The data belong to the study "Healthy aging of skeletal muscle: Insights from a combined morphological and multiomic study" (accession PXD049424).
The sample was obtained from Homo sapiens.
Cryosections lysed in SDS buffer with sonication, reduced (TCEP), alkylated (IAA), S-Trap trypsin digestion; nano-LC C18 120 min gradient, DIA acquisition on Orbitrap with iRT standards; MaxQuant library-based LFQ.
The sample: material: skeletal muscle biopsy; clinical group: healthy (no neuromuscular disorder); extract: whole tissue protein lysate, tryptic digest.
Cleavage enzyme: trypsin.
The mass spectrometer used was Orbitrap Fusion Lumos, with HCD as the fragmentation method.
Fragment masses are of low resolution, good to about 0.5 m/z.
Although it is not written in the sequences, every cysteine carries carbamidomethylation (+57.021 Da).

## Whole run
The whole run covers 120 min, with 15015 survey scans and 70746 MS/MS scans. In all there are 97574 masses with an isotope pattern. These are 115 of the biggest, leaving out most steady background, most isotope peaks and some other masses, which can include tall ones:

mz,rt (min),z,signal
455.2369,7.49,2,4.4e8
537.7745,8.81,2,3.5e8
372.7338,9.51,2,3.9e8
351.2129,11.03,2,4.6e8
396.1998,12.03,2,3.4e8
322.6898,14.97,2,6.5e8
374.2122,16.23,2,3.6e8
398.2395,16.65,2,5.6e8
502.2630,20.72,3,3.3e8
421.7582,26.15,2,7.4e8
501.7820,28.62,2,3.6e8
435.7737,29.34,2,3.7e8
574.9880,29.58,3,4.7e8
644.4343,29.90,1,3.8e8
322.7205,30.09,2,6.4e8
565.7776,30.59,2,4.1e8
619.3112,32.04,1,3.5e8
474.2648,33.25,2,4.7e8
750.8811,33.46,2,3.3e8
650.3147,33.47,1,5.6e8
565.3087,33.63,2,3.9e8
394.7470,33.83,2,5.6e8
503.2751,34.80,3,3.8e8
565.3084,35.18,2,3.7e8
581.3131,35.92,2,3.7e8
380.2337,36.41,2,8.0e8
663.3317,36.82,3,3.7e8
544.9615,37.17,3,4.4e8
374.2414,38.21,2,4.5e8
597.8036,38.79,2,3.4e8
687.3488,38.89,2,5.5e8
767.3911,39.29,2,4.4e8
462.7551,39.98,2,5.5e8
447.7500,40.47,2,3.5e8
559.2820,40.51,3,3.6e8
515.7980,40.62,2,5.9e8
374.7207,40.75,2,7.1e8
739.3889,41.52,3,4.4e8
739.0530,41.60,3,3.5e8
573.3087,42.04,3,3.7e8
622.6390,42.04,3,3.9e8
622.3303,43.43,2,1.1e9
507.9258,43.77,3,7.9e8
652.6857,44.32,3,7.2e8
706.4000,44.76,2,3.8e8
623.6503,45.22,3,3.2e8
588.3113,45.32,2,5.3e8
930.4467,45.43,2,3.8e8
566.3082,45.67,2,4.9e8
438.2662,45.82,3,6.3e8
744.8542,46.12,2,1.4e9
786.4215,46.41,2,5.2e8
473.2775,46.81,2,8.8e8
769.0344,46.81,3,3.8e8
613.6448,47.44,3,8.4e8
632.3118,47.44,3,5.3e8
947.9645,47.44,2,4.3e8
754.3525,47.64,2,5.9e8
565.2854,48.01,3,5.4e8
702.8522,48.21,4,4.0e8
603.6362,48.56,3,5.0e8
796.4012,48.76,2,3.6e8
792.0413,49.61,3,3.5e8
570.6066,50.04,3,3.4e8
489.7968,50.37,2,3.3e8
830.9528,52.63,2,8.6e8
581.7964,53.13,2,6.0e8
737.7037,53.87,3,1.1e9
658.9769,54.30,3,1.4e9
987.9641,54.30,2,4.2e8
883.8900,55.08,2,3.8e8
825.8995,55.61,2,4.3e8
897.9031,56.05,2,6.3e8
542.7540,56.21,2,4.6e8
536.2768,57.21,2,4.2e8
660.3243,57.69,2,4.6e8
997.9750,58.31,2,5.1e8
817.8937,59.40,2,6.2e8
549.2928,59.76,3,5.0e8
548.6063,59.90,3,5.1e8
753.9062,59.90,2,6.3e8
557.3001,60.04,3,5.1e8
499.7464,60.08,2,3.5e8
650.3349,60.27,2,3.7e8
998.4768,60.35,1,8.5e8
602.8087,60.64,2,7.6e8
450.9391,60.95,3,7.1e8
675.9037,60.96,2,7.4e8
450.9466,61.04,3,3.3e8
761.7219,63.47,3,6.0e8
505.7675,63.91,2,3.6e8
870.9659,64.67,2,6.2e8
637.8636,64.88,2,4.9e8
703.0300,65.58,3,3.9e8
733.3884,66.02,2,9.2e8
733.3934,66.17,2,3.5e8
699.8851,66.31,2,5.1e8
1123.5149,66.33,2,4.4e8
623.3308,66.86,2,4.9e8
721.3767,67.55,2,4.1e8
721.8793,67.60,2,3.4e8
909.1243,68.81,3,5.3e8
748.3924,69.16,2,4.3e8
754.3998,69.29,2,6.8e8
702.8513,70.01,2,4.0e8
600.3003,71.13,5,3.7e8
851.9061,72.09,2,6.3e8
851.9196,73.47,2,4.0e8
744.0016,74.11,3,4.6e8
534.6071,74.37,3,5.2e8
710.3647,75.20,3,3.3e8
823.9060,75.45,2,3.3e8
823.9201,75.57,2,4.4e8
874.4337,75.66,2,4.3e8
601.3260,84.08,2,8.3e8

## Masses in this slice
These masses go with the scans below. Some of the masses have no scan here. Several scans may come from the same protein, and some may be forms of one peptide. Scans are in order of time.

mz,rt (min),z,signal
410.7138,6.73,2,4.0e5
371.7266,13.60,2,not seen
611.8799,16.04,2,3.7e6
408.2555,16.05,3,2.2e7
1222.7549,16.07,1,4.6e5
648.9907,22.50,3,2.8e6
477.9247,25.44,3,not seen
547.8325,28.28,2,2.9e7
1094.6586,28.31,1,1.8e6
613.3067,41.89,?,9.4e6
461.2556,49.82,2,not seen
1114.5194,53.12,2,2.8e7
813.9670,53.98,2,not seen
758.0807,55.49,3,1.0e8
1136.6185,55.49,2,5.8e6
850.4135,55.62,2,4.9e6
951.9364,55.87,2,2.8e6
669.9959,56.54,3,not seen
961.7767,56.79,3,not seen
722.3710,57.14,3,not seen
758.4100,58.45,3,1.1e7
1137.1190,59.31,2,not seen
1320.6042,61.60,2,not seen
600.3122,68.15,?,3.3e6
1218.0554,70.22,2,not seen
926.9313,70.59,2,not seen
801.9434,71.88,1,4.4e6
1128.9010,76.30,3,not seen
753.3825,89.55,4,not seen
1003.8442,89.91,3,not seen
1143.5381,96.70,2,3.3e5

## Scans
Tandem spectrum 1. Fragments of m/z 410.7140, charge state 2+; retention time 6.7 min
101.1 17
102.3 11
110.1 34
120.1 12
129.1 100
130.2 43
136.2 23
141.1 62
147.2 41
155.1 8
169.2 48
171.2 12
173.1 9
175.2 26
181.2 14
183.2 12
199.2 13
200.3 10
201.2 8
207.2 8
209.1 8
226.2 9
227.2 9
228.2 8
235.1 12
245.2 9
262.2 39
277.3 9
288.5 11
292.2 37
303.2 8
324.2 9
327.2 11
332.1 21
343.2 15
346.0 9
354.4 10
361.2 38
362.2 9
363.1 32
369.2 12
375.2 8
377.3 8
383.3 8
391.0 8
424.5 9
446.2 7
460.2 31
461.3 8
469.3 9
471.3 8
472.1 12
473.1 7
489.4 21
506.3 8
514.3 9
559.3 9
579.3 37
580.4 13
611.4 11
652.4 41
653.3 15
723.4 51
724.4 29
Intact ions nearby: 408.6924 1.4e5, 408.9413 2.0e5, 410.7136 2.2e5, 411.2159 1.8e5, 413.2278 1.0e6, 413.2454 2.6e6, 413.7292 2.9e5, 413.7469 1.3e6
Best match: PAYQVDK
Assignment confidence: firm
Next best: none in contention
From: Myosin-binding protein C, slow-type (MYBPC1, Q00872)
Marked peaks: 129.1 y1-H2O; 141.1 a2; 723.4 y6; 169.2 b2; 652.4 y5; 147.2 y1; 262.2 y2; 361.2 y3; 460.2 b4; 724.4 y6+i; 136.2 imm Y; 489.4 y4; 332.1 b3; 343.2 y3-H2O; 653.3 y5+i; 559.3 b5; 245.2 y2-NH3 or y4^2; 461.3 b4+i; 471.3 y4-H2O

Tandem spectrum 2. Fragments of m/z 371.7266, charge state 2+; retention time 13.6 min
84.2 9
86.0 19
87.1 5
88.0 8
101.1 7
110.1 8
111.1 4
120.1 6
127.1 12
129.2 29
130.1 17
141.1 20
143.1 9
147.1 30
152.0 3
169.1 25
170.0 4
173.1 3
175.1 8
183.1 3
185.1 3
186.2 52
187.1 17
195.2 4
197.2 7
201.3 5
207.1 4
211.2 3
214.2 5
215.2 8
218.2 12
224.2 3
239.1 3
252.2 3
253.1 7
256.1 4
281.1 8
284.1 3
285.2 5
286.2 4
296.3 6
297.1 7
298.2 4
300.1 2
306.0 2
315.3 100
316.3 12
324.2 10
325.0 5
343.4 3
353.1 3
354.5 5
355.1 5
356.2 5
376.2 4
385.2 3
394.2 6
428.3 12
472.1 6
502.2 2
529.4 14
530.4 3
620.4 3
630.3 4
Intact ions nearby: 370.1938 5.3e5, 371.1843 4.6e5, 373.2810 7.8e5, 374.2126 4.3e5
Best match: NVTLPAK
Assignment confidence: firm
Next best: none in contention
From: Myosin-binding protein C, slow-type (MYBPC1, Q00872)
Marked peaks: 315.3 y3; 186.2 a2; 147.1 y1; 129.2 y1-H2O; 86.0 imm L/I; 529.4 y5; 218.2 y2; 428.3 y4 or b4; 197.2 b2-NH3; 214.2 b2; 530.4 y5+i

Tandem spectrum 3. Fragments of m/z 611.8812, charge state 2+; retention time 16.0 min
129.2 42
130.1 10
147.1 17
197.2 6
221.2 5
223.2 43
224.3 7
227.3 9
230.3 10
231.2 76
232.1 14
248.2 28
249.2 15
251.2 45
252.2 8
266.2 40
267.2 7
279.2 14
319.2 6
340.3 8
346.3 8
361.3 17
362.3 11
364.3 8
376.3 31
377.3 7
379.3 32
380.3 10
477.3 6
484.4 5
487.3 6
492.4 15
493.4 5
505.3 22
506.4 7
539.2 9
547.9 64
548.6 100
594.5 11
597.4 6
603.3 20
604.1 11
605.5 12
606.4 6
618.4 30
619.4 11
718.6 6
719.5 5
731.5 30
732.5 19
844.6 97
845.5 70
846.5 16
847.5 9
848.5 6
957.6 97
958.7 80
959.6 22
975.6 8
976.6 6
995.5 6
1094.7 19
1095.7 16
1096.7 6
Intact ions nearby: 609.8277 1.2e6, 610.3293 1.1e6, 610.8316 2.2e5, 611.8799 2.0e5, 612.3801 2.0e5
Best match: KHILIIEGATK
Assignment confidence: firm
Next best: none in contention
From: Myosin-binding protein C, slow-type (MYBPC1, Q00872)
Marked peaks: 957.6 y9; 844.6 y8; 231.2 y2-NH3; 547.9 y10^2; 129.2 y1-H2O; 266.2 b2; 379.3 b3; 376.3 y4; 731.5 y7; 618.4 y6; 248.2 y2 or b2-H2O; 505.3 y5; 603.3 prec-H2O^2; 1094.7 y10; 361.3 b3-H2O; 147.1 y1; 1095.7 y10+i; 492.4 b4; 605.5 b5; 619.4 y6+i; 380.3 b3+i; 230.3 y2-H2O; 539.2 b10^2 or y10-H2O^2; 975.6 b9; 506.4 y5+i; 377.3 y4+i; 319.2 y3; 976.6 b9+i; 487.3 y5-H2O; 606.4 b5+i; 718.6 b6; 493.4 b4+i

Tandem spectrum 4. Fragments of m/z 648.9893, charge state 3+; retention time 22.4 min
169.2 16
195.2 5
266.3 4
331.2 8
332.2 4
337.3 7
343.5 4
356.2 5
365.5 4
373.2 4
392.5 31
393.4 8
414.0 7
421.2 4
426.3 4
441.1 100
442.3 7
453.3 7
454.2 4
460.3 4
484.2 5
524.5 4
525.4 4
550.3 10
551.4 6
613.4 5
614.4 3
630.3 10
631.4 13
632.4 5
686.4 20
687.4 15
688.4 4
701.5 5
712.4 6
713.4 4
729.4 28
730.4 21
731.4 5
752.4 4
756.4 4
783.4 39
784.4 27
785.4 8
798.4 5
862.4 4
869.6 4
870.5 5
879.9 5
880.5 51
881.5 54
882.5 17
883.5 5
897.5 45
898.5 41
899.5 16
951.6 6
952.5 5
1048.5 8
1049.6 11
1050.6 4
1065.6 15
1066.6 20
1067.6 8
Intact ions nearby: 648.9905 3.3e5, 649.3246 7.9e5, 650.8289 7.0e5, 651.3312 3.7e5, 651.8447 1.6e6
Best match: KEENEVPAPAPPPEEPSK
Assignment confidence: firm
Next best: none in contention
From: Myosin-binding protein C, slow-type (MYBPC1, Q00872)
Marked peaks: 441.1 y8^2; 880.5 y8; 897.5 b8; 783.4 y7; 392.5 y7^2; 729.4 b6; 686.4 y6; 1065.6 b10; 630.3 b5; 331.2 y3; 1048.5 y10; 712.4 b6-NH3; 951.6 y9; 484.2 b4-NH3; 613.4 b5-NH3; 798.4 a7; 460.3 y4; 713.4 b6-NH3+i; 862.4 y8-H2O

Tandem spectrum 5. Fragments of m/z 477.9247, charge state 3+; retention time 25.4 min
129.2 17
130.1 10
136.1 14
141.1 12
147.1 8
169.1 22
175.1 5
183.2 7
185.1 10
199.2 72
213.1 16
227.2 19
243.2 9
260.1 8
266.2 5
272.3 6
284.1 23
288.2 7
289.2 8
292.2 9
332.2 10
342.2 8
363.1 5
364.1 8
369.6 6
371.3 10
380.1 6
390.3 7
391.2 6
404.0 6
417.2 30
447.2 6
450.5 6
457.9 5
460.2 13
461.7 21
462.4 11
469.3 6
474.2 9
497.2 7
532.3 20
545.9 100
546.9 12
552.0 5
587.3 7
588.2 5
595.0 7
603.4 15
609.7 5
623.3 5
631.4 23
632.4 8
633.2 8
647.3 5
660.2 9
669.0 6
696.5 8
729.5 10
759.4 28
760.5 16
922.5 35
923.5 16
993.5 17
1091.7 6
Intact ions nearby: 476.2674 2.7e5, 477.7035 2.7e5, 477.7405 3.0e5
Best match: ILDPAYQVDKGGR
Assignment confidence: firm
Next best: none in contention
From: Myosin-binding protein C, slow-type (MYBPC1, Q00872)
Marked peaks: 545.9 y10^2; 199.2 a2; 922.5 y8; 417.2 y4; 759.4 y7; 631.4 y6; 461.7 y8^2; 532.3 y5; 227.2 b2; 993.5 y9; 760.5 y7+i; 923.5 y8+i; 603.4 y11^2; 136.1 imm Y; 371.3 y7-H2O^2; 332.2 y9^3; 660.2 y12^2; 632.4 y6+i; 342.2 b3; 289.2 y3; 497.2 y9^2; 175.1 y1

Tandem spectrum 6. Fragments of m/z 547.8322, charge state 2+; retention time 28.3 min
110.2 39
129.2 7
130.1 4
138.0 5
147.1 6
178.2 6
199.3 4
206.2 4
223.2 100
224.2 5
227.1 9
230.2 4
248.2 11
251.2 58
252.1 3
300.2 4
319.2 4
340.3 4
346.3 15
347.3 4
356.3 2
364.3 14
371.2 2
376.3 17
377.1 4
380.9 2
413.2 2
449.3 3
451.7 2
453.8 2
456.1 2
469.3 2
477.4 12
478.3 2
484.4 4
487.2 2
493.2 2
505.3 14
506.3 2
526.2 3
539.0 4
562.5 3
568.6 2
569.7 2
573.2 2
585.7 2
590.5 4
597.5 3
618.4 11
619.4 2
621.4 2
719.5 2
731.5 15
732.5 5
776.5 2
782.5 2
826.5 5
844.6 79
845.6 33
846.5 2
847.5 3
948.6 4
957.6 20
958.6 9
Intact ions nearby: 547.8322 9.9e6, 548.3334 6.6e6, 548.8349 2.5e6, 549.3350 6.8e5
Compared with scan 3, this peptide measures about 128.10 Da lighter. The peaks in common include scan 3's y1, y3, y4, y5, y6, y7, y8 and y9. Shifted by that mass: that scan's b3 to 251.2 (b2 here), b4 to 364.3 (b3 here), b5 to 477.4 (b4 here), b6 to 590.5 (b5 here), b9 to 847.5 (b8 here).
Best match: HILIIEGATK
Assignment confidence: firm
Next best: none in contention
From: Myosin-binding protein C, slow-type (MYBPC1, Q00872)
Marked peaks: 223.2 a2; 844.6 y8; 251.2 b2; 845.6 y8+i; 957.6 y9; 376.3 y4; 346.3 b3-H2O; 731.5 y7; 364.3 b3; 505.3 y5; 477.4 b4; 618.4 y6; 248.2 y2; 958.6 y9+i; 129.2 y1-H2O; 147.1 y1; 732.5 y7+i; 826.5 y8-H2O; 590.5 b5; 948.6 b9; 377.1 y4+i; 319.2 y3; 230.2 y2-H2O; 847.5 b8; 562.5 a5; 449.3 a4; 719.5 b6; 478.3 b4+i; 776.5 b7; 619.4 y6+i; 506.3 y5+i; 487.2 y5-H2O

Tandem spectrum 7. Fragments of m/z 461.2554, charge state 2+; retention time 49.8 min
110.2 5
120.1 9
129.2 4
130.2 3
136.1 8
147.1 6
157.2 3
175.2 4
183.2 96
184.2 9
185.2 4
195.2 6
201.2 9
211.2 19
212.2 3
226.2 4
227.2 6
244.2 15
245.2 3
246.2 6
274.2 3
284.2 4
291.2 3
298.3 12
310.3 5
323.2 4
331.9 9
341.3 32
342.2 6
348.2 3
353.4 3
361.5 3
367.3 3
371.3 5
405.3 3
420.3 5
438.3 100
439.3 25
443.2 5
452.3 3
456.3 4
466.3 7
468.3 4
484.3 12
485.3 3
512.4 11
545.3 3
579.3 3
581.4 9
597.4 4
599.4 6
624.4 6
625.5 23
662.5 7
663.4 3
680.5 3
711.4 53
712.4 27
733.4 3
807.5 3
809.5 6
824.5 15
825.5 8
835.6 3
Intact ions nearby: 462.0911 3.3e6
Best match: PISGEPPPK
Assignment confidence: firm
Next best: none in contention
From: Myosin-binding protein C, slow-type (MYBPC1, Q00872)
Marked peaks: 438.3 y4; 183.2 a2; 711.4 y7; 341.3 y3; 712.4 y7+i; 439.3 y4+i; 211.2 b2; 244.2 y2; 824.5 y8; 298.3 b3; 484.3 b5; 581.4 b6; 825.5 y8+i; 466.3 b5-H2O; 227.2 y2-NH3; 624.4 y6; 147.1 y1; 420.3 y4-H2O; 129.2 y1-H2O; 226.2 y2-H2O; 323.2 y3-H2O; 807.5 y8-NH3; 485.3 b5+i

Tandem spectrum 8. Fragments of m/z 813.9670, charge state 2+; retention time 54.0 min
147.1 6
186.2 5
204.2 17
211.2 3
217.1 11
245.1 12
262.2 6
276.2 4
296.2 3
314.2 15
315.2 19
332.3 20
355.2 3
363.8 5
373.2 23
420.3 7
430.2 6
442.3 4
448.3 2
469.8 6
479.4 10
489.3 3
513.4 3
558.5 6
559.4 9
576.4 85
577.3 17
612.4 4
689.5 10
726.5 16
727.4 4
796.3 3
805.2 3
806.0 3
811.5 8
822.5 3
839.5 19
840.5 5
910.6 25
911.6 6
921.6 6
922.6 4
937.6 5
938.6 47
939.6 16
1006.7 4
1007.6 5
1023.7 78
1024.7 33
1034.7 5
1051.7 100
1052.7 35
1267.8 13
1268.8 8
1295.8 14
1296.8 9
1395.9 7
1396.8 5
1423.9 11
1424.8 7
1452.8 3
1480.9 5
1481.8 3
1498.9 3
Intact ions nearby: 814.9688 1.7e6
Best match: RVGEAVNLVIPFQGK
Assignment confidence: firm
Next best: none in contention
From: Myosin-binding protein C, slow-type (MYBPC1, Q00872)
Marked peaks: 1051.7 b10; 576.4 y5; 1023.7 a10; 938.6 b9; 1052.7 b10+i; 910.6 a9; 332.3 y3; 315.2 y3-NH3; 839.5 b8; 204.2 y2; 577.3 y5+i; 939.6 b9+i; 726.5 b7; 314.2 y3-H2O; 1295.8 b12; 1267.8 a12; 1423.9 b13; 689.5 y6; 479.4 y4; 559.4 y5-NH3; 811.5 a8; 1424.8 b13+i; 1395.9 a13; 147.1 y1; 469.8 b9^2; 921.6 b9-NH3; 1034.7 b10-NH3; 186.2 y2-H2O; 840.5 b8+i; 1480.9 b14; 612.4 b6; 442.3 b4; 727.4 b7+i; 922.6 b9-NH3+i; 805.2 prec-H2O^2; 296.2 b3-NH3; 1481.8 b14+i; 513.4 b5; 822.5 b8-NH3

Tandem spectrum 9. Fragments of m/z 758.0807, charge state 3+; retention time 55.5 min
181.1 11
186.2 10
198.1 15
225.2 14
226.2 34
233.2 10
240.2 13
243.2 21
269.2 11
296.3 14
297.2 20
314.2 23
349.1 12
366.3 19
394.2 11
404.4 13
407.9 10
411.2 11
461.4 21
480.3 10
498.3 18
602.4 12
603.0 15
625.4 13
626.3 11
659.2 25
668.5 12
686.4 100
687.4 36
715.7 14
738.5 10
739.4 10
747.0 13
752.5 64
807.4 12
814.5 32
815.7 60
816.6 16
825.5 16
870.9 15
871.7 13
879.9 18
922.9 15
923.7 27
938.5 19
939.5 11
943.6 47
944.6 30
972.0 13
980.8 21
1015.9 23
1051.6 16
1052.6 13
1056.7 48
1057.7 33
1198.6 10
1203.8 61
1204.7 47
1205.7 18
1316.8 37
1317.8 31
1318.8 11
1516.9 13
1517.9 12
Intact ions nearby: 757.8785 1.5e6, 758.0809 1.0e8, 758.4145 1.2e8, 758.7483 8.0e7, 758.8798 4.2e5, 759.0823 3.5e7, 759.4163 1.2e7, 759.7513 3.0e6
Best match: QNANSQLSILFIEKPQGGTVK
Assignment confidence: firm
Next best: none in contention
From: Myosin-binding protein C, slow-type (MYBPC1, Q00872)
Marked peaks: 686.4 y7; 1203.8 y11; 815.7 y15^2; 1056.7 y10; 943.6 y9; 1204.7 y11+i; 1316.8 y12; 687.4 y7+i; 226.2 b2-NH3; 1057.7 y10+i; 814.5 y8; 1317.8 y12+i; 944.6 y9+i; 659.2 y12^2; 314.2 b3; 1015.9 y19^2; 243.2 b2; 461.4 y5; 297.2 b3-NH3; 938.5 b9-H2O; 879.9 y16^2; 498.3 b5-NH3; 825.5 b8-H2O; 1051.6 b10-H2O; 296.3 b3-H2O; 225.2 b2-H2O; 715.7 y13^2 or y20^3; 404.4 y4; 625.4 b6-H2O; 1052.6 b10-H2O+i; 1516.9 y14; 1517.9 y14+i; 602.4 y11^2; 668.5 y7-H2O; 411.2 b4-NH3; 1198.6 b11-H2O; 407.9 y8^2; 739.4 b7-NH3; 738.5 b7-H2O

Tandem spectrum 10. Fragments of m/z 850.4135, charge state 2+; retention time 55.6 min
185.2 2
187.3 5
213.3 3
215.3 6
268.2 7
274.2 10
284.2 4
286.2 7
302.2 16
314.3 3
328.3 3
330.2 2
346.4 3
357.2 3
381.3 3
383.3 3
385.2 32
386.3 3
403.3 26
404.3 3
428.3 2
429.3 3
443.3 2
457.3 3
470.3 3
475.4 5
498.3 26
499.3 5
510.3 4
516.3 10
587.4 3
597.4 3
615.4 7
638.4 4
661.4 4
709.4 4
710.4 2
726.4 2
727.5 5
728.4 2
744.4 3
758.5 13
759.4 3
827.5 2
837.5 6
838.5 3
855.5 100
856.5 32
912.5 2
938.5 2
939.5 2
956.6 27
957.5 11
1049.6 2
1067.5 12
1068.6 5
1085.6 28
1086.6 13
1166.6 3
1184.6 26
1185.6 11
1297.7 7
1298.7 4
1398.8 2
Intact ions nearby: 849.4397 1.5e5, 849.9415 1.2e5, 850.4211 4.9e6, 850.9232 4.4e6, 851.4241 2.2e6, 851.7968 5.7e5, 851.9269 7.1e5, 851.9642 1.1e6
Best match: DWTLVETPPGEEQAK
Assignment confidence: firm
Next best: none in contention
From: Myosin-binding protein C, slow-type (MYBPC1, Q00872)
Marked peaks: 855.5 y8; 856.5 y8+i; 385.2 b3-H2O; 1085.6 y10; 956.6 y9; 498.3 b4-H2O; 403.3 b3; 1184.6 y11; 302.2 b2; 758.5 y7; 1086.6 y10+i; 1067.5 y10-H2O; 1185.6 y11+i; 957.5 y9+i; 516.3 b4; 274.2 a2; 1297.7 y12; 615.4 b5; 837.5 y8-H2O; 475.4 y4; 1298.7 y12+i; 284.2 b2-H2O; 661.4 y6; 386.3 b3-H2O+i; 597.4 b5-H2O; 759.4 y7+i; 346.4 y3; 404.3 b3+i; 457.3 y4-H2O; 1166.6 y11-H2O; 744.4 b6; 328.3 y3-H2O; 1398.8 y13; 938.5 y9-H2O; 726.4 b6-H2O; 827.5 b7-H2O

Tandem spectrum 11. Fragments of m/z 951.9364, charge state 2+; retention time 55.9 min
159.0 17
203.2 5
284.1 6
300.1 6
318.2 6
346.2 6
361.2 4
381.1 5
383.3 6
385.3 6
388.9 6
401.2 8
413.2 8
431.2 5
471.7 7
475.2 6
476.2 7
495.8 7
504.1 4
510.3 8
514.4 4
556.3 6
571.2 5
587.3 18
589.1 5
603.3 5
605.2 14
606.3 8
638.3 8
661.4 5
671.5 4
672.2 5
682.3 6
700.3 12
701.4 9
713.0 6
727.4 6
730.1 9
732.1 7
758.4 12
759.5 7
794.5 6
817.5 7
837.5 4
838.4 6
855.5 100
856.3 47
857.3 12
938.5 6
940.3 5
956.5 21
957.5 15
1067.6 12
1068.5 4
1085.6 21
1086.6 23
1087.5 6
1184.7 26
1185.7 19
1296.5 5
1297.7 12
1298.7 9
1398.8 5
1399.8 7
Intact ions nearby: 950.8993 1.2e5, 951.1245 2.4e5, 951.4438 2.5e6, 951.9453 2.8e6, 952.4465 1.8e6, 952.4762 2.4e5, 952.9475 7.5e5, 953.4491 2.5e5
Best match: DSDWTLVETPPGEEQAK with an M+1 precursor
Assignment confidence: good
Next best: none in contention
From: a variant or close relative of Myosin-binding protein C, slow-type (MYBPC1, Q00872)
Marked peaks: 855.5 y8; 856.3 y8+i; 1184.7 y11; 956.5 y9; 1085.6 y10; 1185.7 y11+i; 587.3 y5-NH3 or b5-H2O; 159.0 imm W; 957.5 y9+i; 605.2 b5; 1297.7 y12; 758.4 y7; 1067.6 y10-H2O; 700.3 b6-H2O; 1298.7 y12+i; 817.5 b7; 476.2 a4; 759.5 y7+i; 475.2 y4; 318.2 b3; 838.4 y8-NH3; 300.1 b3-H2O; 938.5 y9-H2O; 346.2 y3; 661.4 y6; 203.2 b2; 1398.8 y13; 837.5 y8-H2O; 504.1 b4

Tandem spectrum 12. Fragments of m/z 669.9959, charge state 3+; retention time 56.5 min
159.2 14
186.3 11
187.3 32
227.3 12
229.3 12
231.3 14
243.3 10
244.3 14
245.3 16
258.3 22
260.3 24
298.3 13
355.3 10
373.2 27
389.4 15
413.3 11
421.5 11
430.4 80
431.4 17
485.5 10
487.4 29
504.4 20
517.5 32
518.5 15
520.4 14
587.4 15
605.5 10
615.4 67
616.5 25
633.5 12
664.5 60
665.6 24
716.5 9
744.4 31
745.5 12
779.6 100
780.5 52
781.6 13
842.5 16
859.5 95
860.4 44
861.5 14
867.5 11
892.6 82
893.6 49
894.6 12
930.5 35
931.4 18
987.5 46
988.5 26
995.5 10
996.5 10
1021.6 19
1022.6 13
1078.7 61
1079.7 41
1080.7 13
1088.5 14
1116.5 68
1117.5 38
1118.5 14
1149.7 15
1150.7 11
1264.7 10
Best match: RSGEGQEDAGELDFSGLLK
Assignment confidence: firm
Next best: none in contention
From: Myosin-binding protein C, slow-type (MYBPC1, Q00872)
Marked peaks: 779.6 y7; 859.5 b8; 892.6 y8; 430.4 y4; 1116.5 b11; 615.4 b6 or b12^2; 1078.7 y10; 664.5 y6; 780.5 y7+i; 893.6 y8+i; 987.5 b10; 860.4 b8+i; 1079.7 y10+i; 1117.5 b11+i; 930.5 b9; 517.5 y5; 187.3 y3^2; 744.4 b7; 487.4 b5; 988.5 b10+i; 260.3 y2; 665.6 y6+i; 1021.6 y9; 431.4 y4+i; 842.5 b8-NH3; 518.5 y5+i; 587.4 a6; 1149.7 y11; 244.3 b2; 1022.6 y9+i; 745.5 b7+i; 227.3 b2-NH3; 1150.7 y11+i; 413.3 b4-NH3 or y4-NH3; 485.5 b10-H2O^2; 1264.7 y12

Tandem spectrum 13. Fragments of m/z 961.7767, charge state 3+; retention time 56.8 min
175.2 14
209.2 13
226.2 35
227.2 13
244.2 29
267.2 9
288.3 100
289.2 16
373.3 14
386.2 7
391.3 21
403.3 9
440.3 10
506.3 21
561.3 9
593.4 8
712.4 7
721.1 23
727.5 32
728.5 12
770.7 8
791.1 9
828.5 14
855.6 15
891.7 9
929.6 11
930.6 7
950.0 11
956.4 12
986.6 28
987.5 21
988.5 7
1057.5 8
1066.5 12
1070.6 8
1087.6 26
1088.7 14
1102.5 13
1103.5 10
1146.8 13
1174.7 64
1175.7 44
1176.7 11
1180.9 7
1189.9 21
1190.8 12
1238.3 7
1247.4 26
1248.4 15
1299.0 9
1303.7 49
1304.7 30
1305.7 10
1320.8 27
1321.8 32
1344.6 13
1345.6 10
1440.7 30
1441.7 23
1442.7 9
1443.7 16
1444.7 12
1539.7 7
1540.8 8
Best match: DKFDSCSFDLEVHESTGTTPNIDIR
Assignment confidence: firm
Next best: none in contention
From: Myosin-binding protein C, slow-type (MYBPC1, Q00872)
Marked peaks: 288.3 y2; 1174.7 y11; 1303.7 y12; 1175.7 y11+i; 226.2 b2-H2O; 727.5 y6; 1304.7 y12+i; 1440.7 y13; 244.2 b2; 986.6 y9; 1320.8 y23^2; 1247.4 y22^2; 1087.6 y10; 721.1 y13^2; 1441.7 y13+i; 506.3 b4; 391.3 b3; 1189.9 y21^2; 1443.7 b12; 855.6 b14^2; 175.2 y1; 1088.7 y10+i; 828.5 y7; 373.3 b3-H2O; 1344.6 b11; 1102.5 b9; 728.5 y6+i; 1066.5 y19^2; 1444.7 b12+i; 929.6 y8; 1345.6 b11+i; 1103.5 b9+i; 791.1 b13^2; 1299.0 b23^2; 403.3 y3; 891.7 y16^2; 1540.8 y14+i; 593.4 b5; 770.7 y14^2; 1238.3 y22-H2O^2; 930.6 y8+i; 1539.7 y14; 386.2 y3-NH3; 1180.9 y21-H2O^2

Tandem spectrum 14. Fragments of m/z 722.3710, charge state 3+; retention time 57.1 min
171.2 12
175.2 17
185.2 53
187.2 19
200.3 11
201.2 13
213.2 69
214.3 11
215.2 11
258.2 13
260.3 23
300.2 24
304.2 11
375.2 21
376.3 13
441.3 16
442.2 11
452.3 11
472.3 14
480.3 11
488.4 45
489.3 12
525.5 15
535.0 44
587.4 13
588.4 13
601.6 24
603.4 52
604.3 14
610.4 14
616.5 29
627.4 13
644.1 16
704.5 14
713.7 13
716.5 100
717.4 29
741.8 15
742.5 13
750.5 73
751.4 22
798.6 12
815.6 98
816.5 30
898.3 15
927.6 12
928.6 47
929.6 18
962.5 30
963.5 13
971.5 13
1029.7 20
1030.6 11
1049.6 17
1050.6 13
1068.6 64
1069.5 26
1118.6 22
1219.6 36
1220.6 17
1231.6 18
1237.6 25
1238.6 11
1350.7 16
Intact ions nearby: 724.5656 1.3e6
Best match: IRTESYPDSSTLVIDIAER
Assignment confidence: good
Next best: none in contention
From: Myosin-binding protein C, slow-type (MYBPC1, Q00872)
Marked peaks: 716.5 y6; 815.6 y7; 750.5 b6; 603.4 y5; 928.6 y8; 488.4 y4; 1219.6 b11-H2O; 816.5 y7+i; 962.5 b8; 717.4 y6+i; 1237.6 b11; 751.4 b6+i; 1118.6 b10-H2O; 375.2 y3; 1029.7 y9; 929.6 y8+i; 175.2 y1; 1049.6 b9; 1220.6 b11-H2O+i; 1350.7 b12; 898.3 y16^2; 525.5 b9^2; 472.3 a4; 610.4 b11-H2O^2; 604.3 y5+i; 587.4 b5; 1050.6 b9+i; 963.5 b8+i; 489.3 y4+i; 304.2 y2; 1030.6 y9+i; 1238.6 b11+i

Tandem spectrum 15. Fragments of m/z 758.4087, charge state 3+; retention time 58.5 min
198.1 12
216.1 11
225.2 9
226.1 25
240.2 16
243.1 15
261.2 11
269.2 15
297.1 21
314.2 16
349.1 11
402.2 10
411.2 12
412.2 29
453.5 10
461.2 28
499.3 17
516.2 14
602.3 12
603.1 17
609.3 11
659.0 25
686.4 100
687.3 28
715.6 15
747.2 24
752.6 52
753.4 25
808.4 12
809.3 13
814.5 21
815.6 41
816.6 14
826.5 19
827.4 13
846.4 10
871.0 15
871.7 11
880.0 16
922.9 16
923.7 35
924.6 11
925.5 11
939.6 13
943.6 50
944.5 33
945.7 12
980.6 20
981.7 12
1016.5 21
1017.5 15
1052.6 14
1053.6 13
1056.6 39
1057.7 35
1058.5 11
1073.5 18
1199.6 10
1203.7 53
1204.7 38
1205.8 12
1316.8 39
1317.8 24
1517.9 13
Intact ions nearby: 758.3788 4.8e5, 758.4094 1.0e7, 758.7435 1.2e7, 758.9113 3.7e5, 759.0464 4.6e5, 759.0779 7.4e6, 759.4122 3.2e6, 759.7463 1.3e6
Against scan 9, the neutral mass is about 0.98 Da heavier. Recurring here: that scan's y9, y10, y11, y11^2, y12, y12^2, y15^2 and y16^2.
Best match: QNAN[Deamidated]SQLSILFIEKPQGGTVK
Assignment confidence: good
Next best: none in contention
From: Myosin-binding protein C, slow-type (MYBPC1, Q00872)
Marked peaks: 686.4 y7; 1203.7 y11; 752.6 prec-H2O^3; 943.6 y9; 815.6 y15^2; 1056.6 y10; 1316.8 y12; 1204.7 y11+i; 944.5 y9+i; 412.2 b4-NH3; 687.3 y7+i; 461.2 y5; 659.0 y12^2; 226.1 b2-NH3; 1317.8 y12+i; 1016.5 y19^2; 814.5 y8; 297.1 b3-NH3; 980.6 y18^2; 826.5 b8-H2O; 1073.5 y20^2; 499.3 b5-NH3; 314.2 b3; 880.0 y16^2; 715.6 y13^2; 243.1 b2; 516.2 b5; 939.6 b9-H2O; 602.3 y11^2; 411.2 b4-H2O; 609.3 b11^2; 1199.6 b11-H2O; 402.2 y11^3; 225.2 b2-H2O

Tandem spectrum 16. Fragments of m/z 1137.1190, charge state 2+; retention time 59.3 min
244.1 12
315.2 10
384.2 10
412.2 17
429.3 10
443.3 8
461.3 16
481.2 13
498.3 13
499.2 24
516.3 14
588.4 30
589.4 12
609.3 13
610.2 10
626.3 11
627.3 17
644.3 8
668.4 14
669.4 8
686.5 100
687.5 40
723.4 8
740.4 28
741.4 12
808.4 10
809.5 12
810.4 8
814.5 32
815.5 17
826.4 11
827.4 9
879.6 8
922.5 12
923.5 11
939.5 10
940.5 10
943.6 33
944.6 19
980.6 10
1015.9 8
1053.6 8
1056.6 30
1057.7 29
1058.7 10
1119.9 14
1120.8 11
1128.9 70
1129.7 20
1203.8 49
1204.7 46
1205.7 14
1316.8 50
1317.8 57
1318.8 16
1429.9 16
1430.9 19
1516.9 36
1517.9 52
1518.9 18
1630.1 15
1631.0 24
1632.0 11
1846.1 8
The same neutral mass as scan 15, in a different charge state. A modification may sit on another residue here, which would move the fragments between the two sites. Recurring here: scan 15's y5, y7, y8, y9, y10, y11, y12 and y16^2.
Best match: QN[Deamidated]ANSQLSILFIEKPQGGTVK
Assignment confidence: fair
Next best: Q[Deamidated]NANSQLSILFIEKPQGGTVK, speculative; QNAN[Deamidated]SQLSILFIEKPQGGTVK, speculative
The doubt is over which residue is modified.
From: Myosin-binding protein C, slow-type (MYBPC1, Q00872)
Marked peaks (best match): 686.5 y7; 1316.8 y12; 1203.8 y11; 1204.7 y11+i; 687.5 y7+i; 1516.9 y14; 943.6 y9; 814.5 y8; 1056.6 y10; 740.4 b7-NH3; 499.2 b5-NH3; 944.6 y9+i; 412.2 b4-NH3; 627.3 b6-NH3; 461.3 y5; 1429.9 y13; 1630.1 y15; 668.4 y7-H2O; 516.3 b5; 498.3 b5-H2O; 589.4 y6; 244.1 b2; 741.4 b7-NH3+i; 826.4 b8-H2O; 626.3 b6-H2O; 939.5 b9-H2O; 315.2 b3; 429.3 b4; 1053.6 b10-NH3; 1015.9 y19^2; 443.3 y5-H2O; 879.6 y16^2; 644.3 b6

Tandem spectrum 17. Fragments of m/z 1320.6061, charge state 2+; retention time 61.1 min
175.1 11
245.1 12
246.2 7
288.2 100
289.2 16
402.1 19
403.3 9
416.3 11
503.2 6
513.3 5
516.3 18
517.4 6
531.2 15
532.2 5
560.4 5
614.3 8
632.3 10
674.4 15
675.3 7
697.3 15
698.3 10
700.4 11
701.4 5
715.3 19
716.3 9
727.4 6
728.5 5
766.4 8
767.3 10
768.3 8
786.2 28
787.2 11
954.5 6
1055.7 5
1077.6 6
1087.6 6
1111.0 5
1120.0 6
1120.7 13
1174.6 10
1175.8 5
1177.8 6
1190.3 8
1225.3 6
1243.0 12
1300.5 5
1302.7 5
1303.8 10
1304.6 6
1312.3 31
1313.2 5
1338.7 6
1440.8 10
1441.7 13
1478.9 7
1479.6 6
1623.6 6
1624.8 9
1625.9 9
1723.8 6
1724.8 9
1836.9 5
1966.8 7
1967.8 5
Against scan 13, this peptide measures about 243.11 Da lighter. The peaks in common include scan 13's y1, y2, y3, y6, y10, y11, y12 and y13.
Best match: FDSCSFDLEVHESTGTTPNIDIR
Assignment confidence: good
Next best: none in contention
From: Myosin-binding protein C, slow-type (MYBPC1, Q00872)
Marked peaks: 288.2 y2; 516.3 y4; 245.1 b2-H2O; 175.1 y1; 1303.8 y12; 1440.8 y13; 1174.6 y11; 403.3 y3; 727.4 y6; 954.5 b8-H2O; 1087.6 y10; 1304.6 y12+i; 517.4 y4+i

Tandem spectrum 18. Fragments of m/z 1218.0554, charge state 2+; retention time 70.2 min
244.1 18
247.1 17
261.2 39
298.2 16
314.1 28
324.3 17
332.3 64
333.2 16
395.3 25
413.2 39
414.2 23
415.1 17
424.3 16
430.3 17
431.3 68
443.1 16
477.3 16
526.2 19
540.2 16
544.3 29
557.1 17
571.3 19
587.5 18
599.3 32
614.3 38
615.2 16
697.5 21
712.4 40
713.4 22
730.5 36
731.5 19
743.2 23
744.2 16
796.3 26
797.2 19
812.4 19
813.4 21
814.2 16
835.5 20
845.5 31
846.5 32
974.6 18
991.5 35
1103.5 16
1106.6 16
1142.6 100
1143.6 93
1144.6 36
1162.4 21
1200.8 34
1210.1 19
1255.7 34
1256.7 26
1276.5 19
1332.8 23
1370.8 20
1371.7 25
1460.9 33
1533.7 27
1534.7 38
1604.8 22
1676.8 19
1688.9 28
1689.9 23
Best match: QSDENGEAAYDLPAEDWIVANK
Assignment confidence: firm
Next best: none in contention
From: Myosin-binding protein C, slow-type (MYBPC1, Q00872)
Marked peaks: 1142.6 y10; 431.3 y4; 332.3 y3; 712.4 y6-H2O; 413.2 y4-H2O; 261.2 y2; 614.3 b6-NH3; 730.5 y6; 1255.7 y11; 845.5 y7; 544.3 y5; 314.1 b3-NH3; 1533.7 y13; 1256.7 y11+i; 743.2 b7-NH3; 713.4 y6-H2O+i; 1604.8 y14; 1162.4 b11-H2O; 813.4 b8-H2O; 1370.8 y12; 731.5 y6+i; 1276.5 b12-NH3; 244.1 y2-NH3; 974.6 y8; 557.1 b5-NH3; 443.1 b4-NH3; 615.2 b6-NH3+i

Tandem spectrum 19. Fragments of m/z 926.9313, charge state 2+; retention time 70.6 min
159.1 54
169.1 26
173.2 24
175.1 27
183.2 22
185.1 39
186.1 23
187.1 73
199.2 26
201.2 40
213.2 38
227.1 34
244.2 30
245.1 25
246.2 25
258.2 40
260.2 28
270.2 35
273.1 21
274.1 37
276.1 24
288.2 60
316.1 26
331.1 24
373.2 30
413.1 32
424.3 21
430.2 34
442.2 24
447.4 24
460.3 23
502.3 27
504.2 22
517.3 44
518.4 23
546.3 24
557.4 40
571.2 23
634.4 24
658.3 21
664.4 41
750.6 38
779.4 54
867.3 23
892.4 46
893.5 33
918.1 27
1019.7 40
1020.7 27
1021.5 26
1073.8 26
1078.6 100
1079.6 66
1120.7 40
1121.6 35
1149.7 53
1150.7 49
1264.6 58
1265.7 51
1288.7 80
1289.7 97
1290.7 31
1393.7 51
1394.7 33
Best match: SGEGQEDAGELDFSGLLK with an M+1 precursor
Assignment confidence: tentative
Next best: SGEGQ[Deamidated]EDAGELDFSGLLK, speculative
Either deamidation, or the instrument picked a heavier isotope.
From: Myosin-binding protein C, slow-type (MYBPC1, Q00872)
Marked peaks (best match): 1078.6 y10; 1079.6 y10+i; 1264.6 y12; 779.4 y7; 1149.7 y11; 1393.7 y13; 1265.7 y12+i; 892.4 y8; 517.3 y5; 664.4 y6; 274.1 b3; 430.2 y4; 1394.7 y13+i; 893.5 y8+i; 373.2 y3; 260.2 y2; 502.3 y9-H2O^2; 1021.5 y9; 442.2 b5-NH3; 331.1 b4; 571.2 b6-NH3

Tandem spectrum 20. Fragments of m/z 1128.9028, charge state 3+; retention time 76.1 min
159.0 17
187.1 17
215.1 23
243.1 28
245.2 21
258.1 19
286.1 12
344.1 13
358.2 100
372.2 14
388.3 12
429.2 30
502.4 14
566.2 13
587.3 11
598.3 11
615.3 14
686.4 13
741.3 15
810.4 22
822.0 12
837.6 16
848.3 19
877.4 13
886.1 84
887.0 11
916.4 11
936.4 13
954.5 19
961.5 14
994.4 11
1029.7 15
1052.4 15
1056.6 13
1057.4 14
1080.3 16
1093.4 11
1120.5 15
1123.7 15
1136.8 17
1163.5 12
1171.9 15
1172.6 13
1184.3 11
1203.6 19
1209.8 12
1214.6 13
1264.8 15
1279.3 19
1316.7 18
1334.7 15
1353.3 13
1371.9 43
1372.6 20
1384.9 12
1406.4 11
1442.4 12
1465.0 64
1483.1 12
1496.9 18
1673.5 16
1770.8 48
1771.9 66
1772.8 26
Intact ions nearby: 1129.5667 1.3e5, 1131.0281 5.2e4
Best match: IEDVWGENVALTWTPPKDD[Dehydrated]GNAAITGYTIQK
Assignment confidence: tentative
Next best: IEDVWGENVALTWTPPKD[Dehydrated]DGNAAITGYTIQK, tentative
The doubt is over which residue is modified.
From: Myosin-binding protein C, slow-type (MYBPC1, Q00872)
Marked peaks (best match): 358.2 b3; 886.1 y17^2; 1465.0 y27^2; 1770.8 y17; 1371.9 y26^2; 429.2 a4; 243.1 b2; 215.1 a2; 810.4 y7; 245.2 y4^2; 258.1 y2-NH3; 1316.7 y13-NH3; 159.0 imm W; 1136.8 y21^2; 1080.3 y20^2; 837.6 y16^2; 1171.9 y22^2; 1029.7 y19^2; 615.3 a5; 936.4 y18^2; 388.3 y3; 994.4 y9

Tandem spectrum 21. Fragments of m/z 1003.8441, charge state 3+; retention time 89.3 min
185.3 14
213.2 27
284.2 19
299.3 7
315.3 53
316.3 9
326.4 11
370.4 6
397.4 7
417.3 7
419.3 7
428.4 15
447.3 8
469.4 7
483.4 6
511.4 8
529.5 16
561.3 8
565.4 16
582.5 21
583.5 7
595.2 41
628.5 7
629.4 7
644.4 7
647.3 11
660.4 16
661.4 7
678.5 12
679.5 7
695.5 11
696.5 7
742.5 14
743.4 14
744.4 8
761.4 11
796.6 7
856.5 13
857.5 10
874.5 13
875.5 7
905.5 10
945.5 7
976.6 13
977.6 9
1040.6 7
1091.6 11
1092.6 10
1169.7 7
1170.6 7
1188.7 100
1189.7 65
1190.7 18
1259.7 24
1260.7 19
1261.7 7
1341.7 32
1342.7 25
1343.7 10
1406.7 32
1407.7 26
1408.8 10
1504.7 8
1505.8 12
Best match: LVIANALTEDEGDYVFAPDAYNVTLPAK
Assignment confidence: firm
Next best: none in contention
From: Myosin-binding protein C, slow-type (MYBPC1, Q00872)
Marked peaks: 1188.7 y11; 1189.7 y11+i; 315.3 y3; 595.2 y11^2; 1341.7 b13; 1406.7 y13; 213.2 b2; 1407.7 y13+i; 1259.7 y12; 582.5 b6; 1260.7 y12+i; 529.5 y5; 565.4 b6-NH3; 428.4 y4; 742.5 y7; 185.3 a2; 976.6 y9; 678.5 b7-NH3; 1505.8 y14; 695.5 b7; 1091.6 y10; 326.4 b3; 905.5 y8; 977.6 y9+i; 1504.7 b14; 1170.6 y11-H2O; 397.4 b4; 1169.7 b11; 679.5 b7-NH3+i; 628.5 y6; 796.6 b8; 1040.6 b10; 583.5 b6+i; 483.4 a5

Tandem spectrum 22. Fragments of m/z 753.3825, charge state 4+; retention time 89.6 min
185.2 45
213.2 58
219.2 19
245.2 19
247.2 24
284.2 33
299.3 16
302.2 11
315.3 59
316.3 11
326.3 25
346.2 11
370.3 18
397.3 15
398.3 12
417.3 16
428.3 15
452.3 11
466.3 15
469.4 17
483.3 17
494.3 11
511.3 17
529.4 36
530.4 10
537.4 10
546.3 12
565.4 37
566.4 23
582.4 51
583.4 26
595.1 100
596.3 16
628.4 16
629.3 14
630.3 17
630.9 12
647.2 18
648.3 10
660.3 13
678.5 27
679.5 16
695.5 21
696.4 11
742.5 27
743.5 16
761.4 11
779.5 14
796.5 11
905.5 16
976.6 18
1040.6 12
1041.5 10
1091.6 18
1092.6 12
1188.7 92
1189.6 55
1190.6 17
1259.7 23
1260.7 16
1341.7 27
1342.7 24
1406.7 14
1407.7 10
Best match: LVIANALTEDEGDYVFAPDAYNVTLPAK with an M+1 precursor
Assignment confidence: good
Next best: LVIAN[Deamidated]ALTEDEGDYVFAPDAYNVTLPAK, speculative
Either deamidation, or the instrument picked a heavier isotope.
From: Myosin-binding protein C, slow-type (MYBPC1, Q00872)
Marked peaks (best match): 595.1 y11^2; 1188.7 y11; 315.3 y3; 213.2 b2; 1189.6 y11+i; 582.4 b6; 185.2 a2; 565.4 b6-NH3; 529.4 y5; 678.5 b7-NH3; 1341.7 b13; 742.5 y7; 583.4 b6+i; 326.3 b3; 1259.7 y12; 695.5 b7; 1091.6 y10; 976.6 y9; 511.3 b5; 483.3 a5; 630.3 y12^2; 905.5 y8; 628.4 y6; 743.5 y7+i; 679.5 b7-NH3+i; 1260.7 y12+i; 428.3 y4; 397.3 b4; 779.5 b8-NH3; 1406.7 y13; 1040.6 b10; 546.3 y10^2; 1092.6 y10+i; 696.4 b7+i; 796.5 b8; 494.3 b5-NH3; 530.4 y5+i; 1407.7 y13+i

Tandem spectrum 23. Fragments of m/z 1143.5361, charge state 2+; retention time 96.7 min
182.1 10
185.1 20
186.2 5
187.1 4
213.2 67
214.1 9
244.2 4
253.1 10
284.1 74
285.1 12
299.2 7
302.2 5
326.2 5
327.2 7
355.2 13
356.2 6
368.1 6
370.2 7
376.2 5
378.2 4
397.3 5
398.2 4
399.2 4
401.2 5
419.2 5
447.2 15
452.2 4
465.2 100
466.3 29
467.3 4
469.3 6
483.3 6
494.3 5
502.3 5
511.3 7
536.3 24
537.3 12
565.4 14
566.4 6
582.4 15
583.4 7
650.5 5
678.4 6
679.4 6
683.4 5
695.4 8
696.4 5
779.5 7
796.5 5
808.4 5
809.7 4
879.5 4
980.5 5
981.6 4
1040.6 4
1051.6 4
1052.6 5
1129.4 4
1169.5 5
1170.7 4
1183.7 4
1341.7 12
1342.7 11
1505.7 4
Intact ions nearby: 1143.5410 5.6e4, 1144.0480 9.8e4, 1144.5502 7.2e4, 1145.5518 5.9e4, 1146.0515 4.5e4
Compared with scan 21, this peptide measures about 723.45 Da lighter. Shared peaks include that scan's b3, b4, b6, b7, b8, b10, b11 and b13. Moved by the same mass: scan 21's y8 to 182.1 (y1 here), y9 to 253.1 (y2 here), y10 to 368.1 (y3 here), y11 to 465.2 (y4 here), y12 to 536.3 (y5 here).
Best match: LVIANALTEDEGDYVFAPDAY
Assignment confidence: good
Next best: none in contention
From: Myosin-binding protein C, slow-type (MYBPC1, Q00872)
Marked peaks: 465.2 y4; 213.2 b2; 466.3 y4+i; 536.3 y5; 185.1 a2; 447.2 y4-H2O; 582.4 b6; 565.4 b6-NH3; 1341.7 b13; 1342.7 b13+i; 182.1 y1; 253.1 y2; 695.4 b7; 583.4 b6+i; 511.3 b5; 779.5 b8-NH3; 566.4 b6-NH3+i; 368.1 y3; 678.4 b7-NH3; 483.3 a5; 397.3 b4; 326.2 b3; 494.3 b5-NH3; 796.5 b8; 683.4 y6; 696.4 b7+i; 1169.5 b11; 1040.6 b10; 1170.7 b11+i

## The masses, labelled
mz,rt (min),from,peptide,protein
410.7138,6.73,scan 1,PAYQVDK,MYBPC1
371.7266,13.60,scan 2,NVTLPAK,MYBPC1
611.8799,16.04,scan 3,KHILIIEGATK,MYBPC1
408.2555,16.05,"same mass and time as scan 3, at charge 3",KHILIIEGATK,MYBPC1
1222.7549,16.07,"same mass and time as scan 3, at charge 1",KHILIIEGATK,MYBPC1
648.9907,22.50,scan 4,KEENEVPAPAPPPEEPSK,MYBPC1
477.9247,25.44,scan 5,ILDPAYQVDKGGR,MYBPC1
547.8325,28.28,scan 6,HILIIEGATK,MYBPC1
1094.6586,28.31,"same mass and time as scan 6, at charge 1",HILIIEGATK,MYBPC1
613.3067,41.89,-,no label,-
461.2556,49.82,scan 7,PISGEPPPK,MYBPC1
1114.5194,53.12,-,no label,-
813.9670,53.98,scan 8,RVGEAVNLVIPFQGK,MYBPC1
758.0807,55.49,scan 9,QNANSQLSILFIEKPQGGTVK,MYBPC1
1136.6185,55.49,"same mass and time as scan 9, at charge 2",QNANSQLSILFIEKPQGGTVK,MYBPC1
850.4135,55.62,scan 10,DWTLVETPPGEEQAK,MYBPC1
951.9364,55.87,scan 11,DSDWTLVETPPGEEQAK with an M+1 precursor,a variant or close relative of MYBPC1
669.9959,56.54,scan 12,RSGEGQEDAGELDFSGLLK,MYBPC1
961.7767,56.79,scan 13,DKFDSCSFDLEVHESTGTTPNIDIR,MYBPC1
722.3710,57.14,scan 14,IRTESYPDSSTLVIDIAER,MYBPC1
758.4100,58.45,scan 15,QNAN[Deamidated]SQLSILFIEKPQGGTVK,MYBPC1
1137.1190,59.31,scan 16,QN[Deamidated]ANSQLSILFIEKPQGGTVK (site uncertain),MYBPC1
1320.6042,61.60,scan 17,FDSCSFDLEVHESTGTTPNIDIR,MYBPC1
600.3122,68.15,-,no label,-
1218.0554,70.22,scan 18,QSDENGEAAYDLPAEDWIVANK,MYBPC1
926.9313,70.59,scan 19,SGEGQEDAGELDFSGLLK with an M+1 precursor (uncertain),MYBPC1
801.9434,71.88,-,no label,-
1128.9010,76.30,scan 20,IEDVWGENVALTWTPPKDD[Dehydrated]GNAAITGYTIQK (site uncertain),MYBPC1
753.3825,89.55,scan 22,LVIANALTEDEGDYVFAPDAYNVTLPAK with an M+1 precursor,MYBPC1
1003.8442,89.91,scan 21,LVIANALTEDEGDYVFAPDAYNVTLPAK,MYBPC1
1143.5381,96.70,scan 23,LVIANALTEDEGDYVFAPDAY,MYBPC1

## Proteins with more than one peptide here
- Scans 1, 2, 3, 4, 5, 6, 7, 8, 9, 10, 11, 12, 13, 14, 15, 16, 17, 18, 19, 20, 21, 22 and 23: 20 peptides of Myosin-binding protein C, slow-type (MYBPC1, Q00872) or of its close relatives.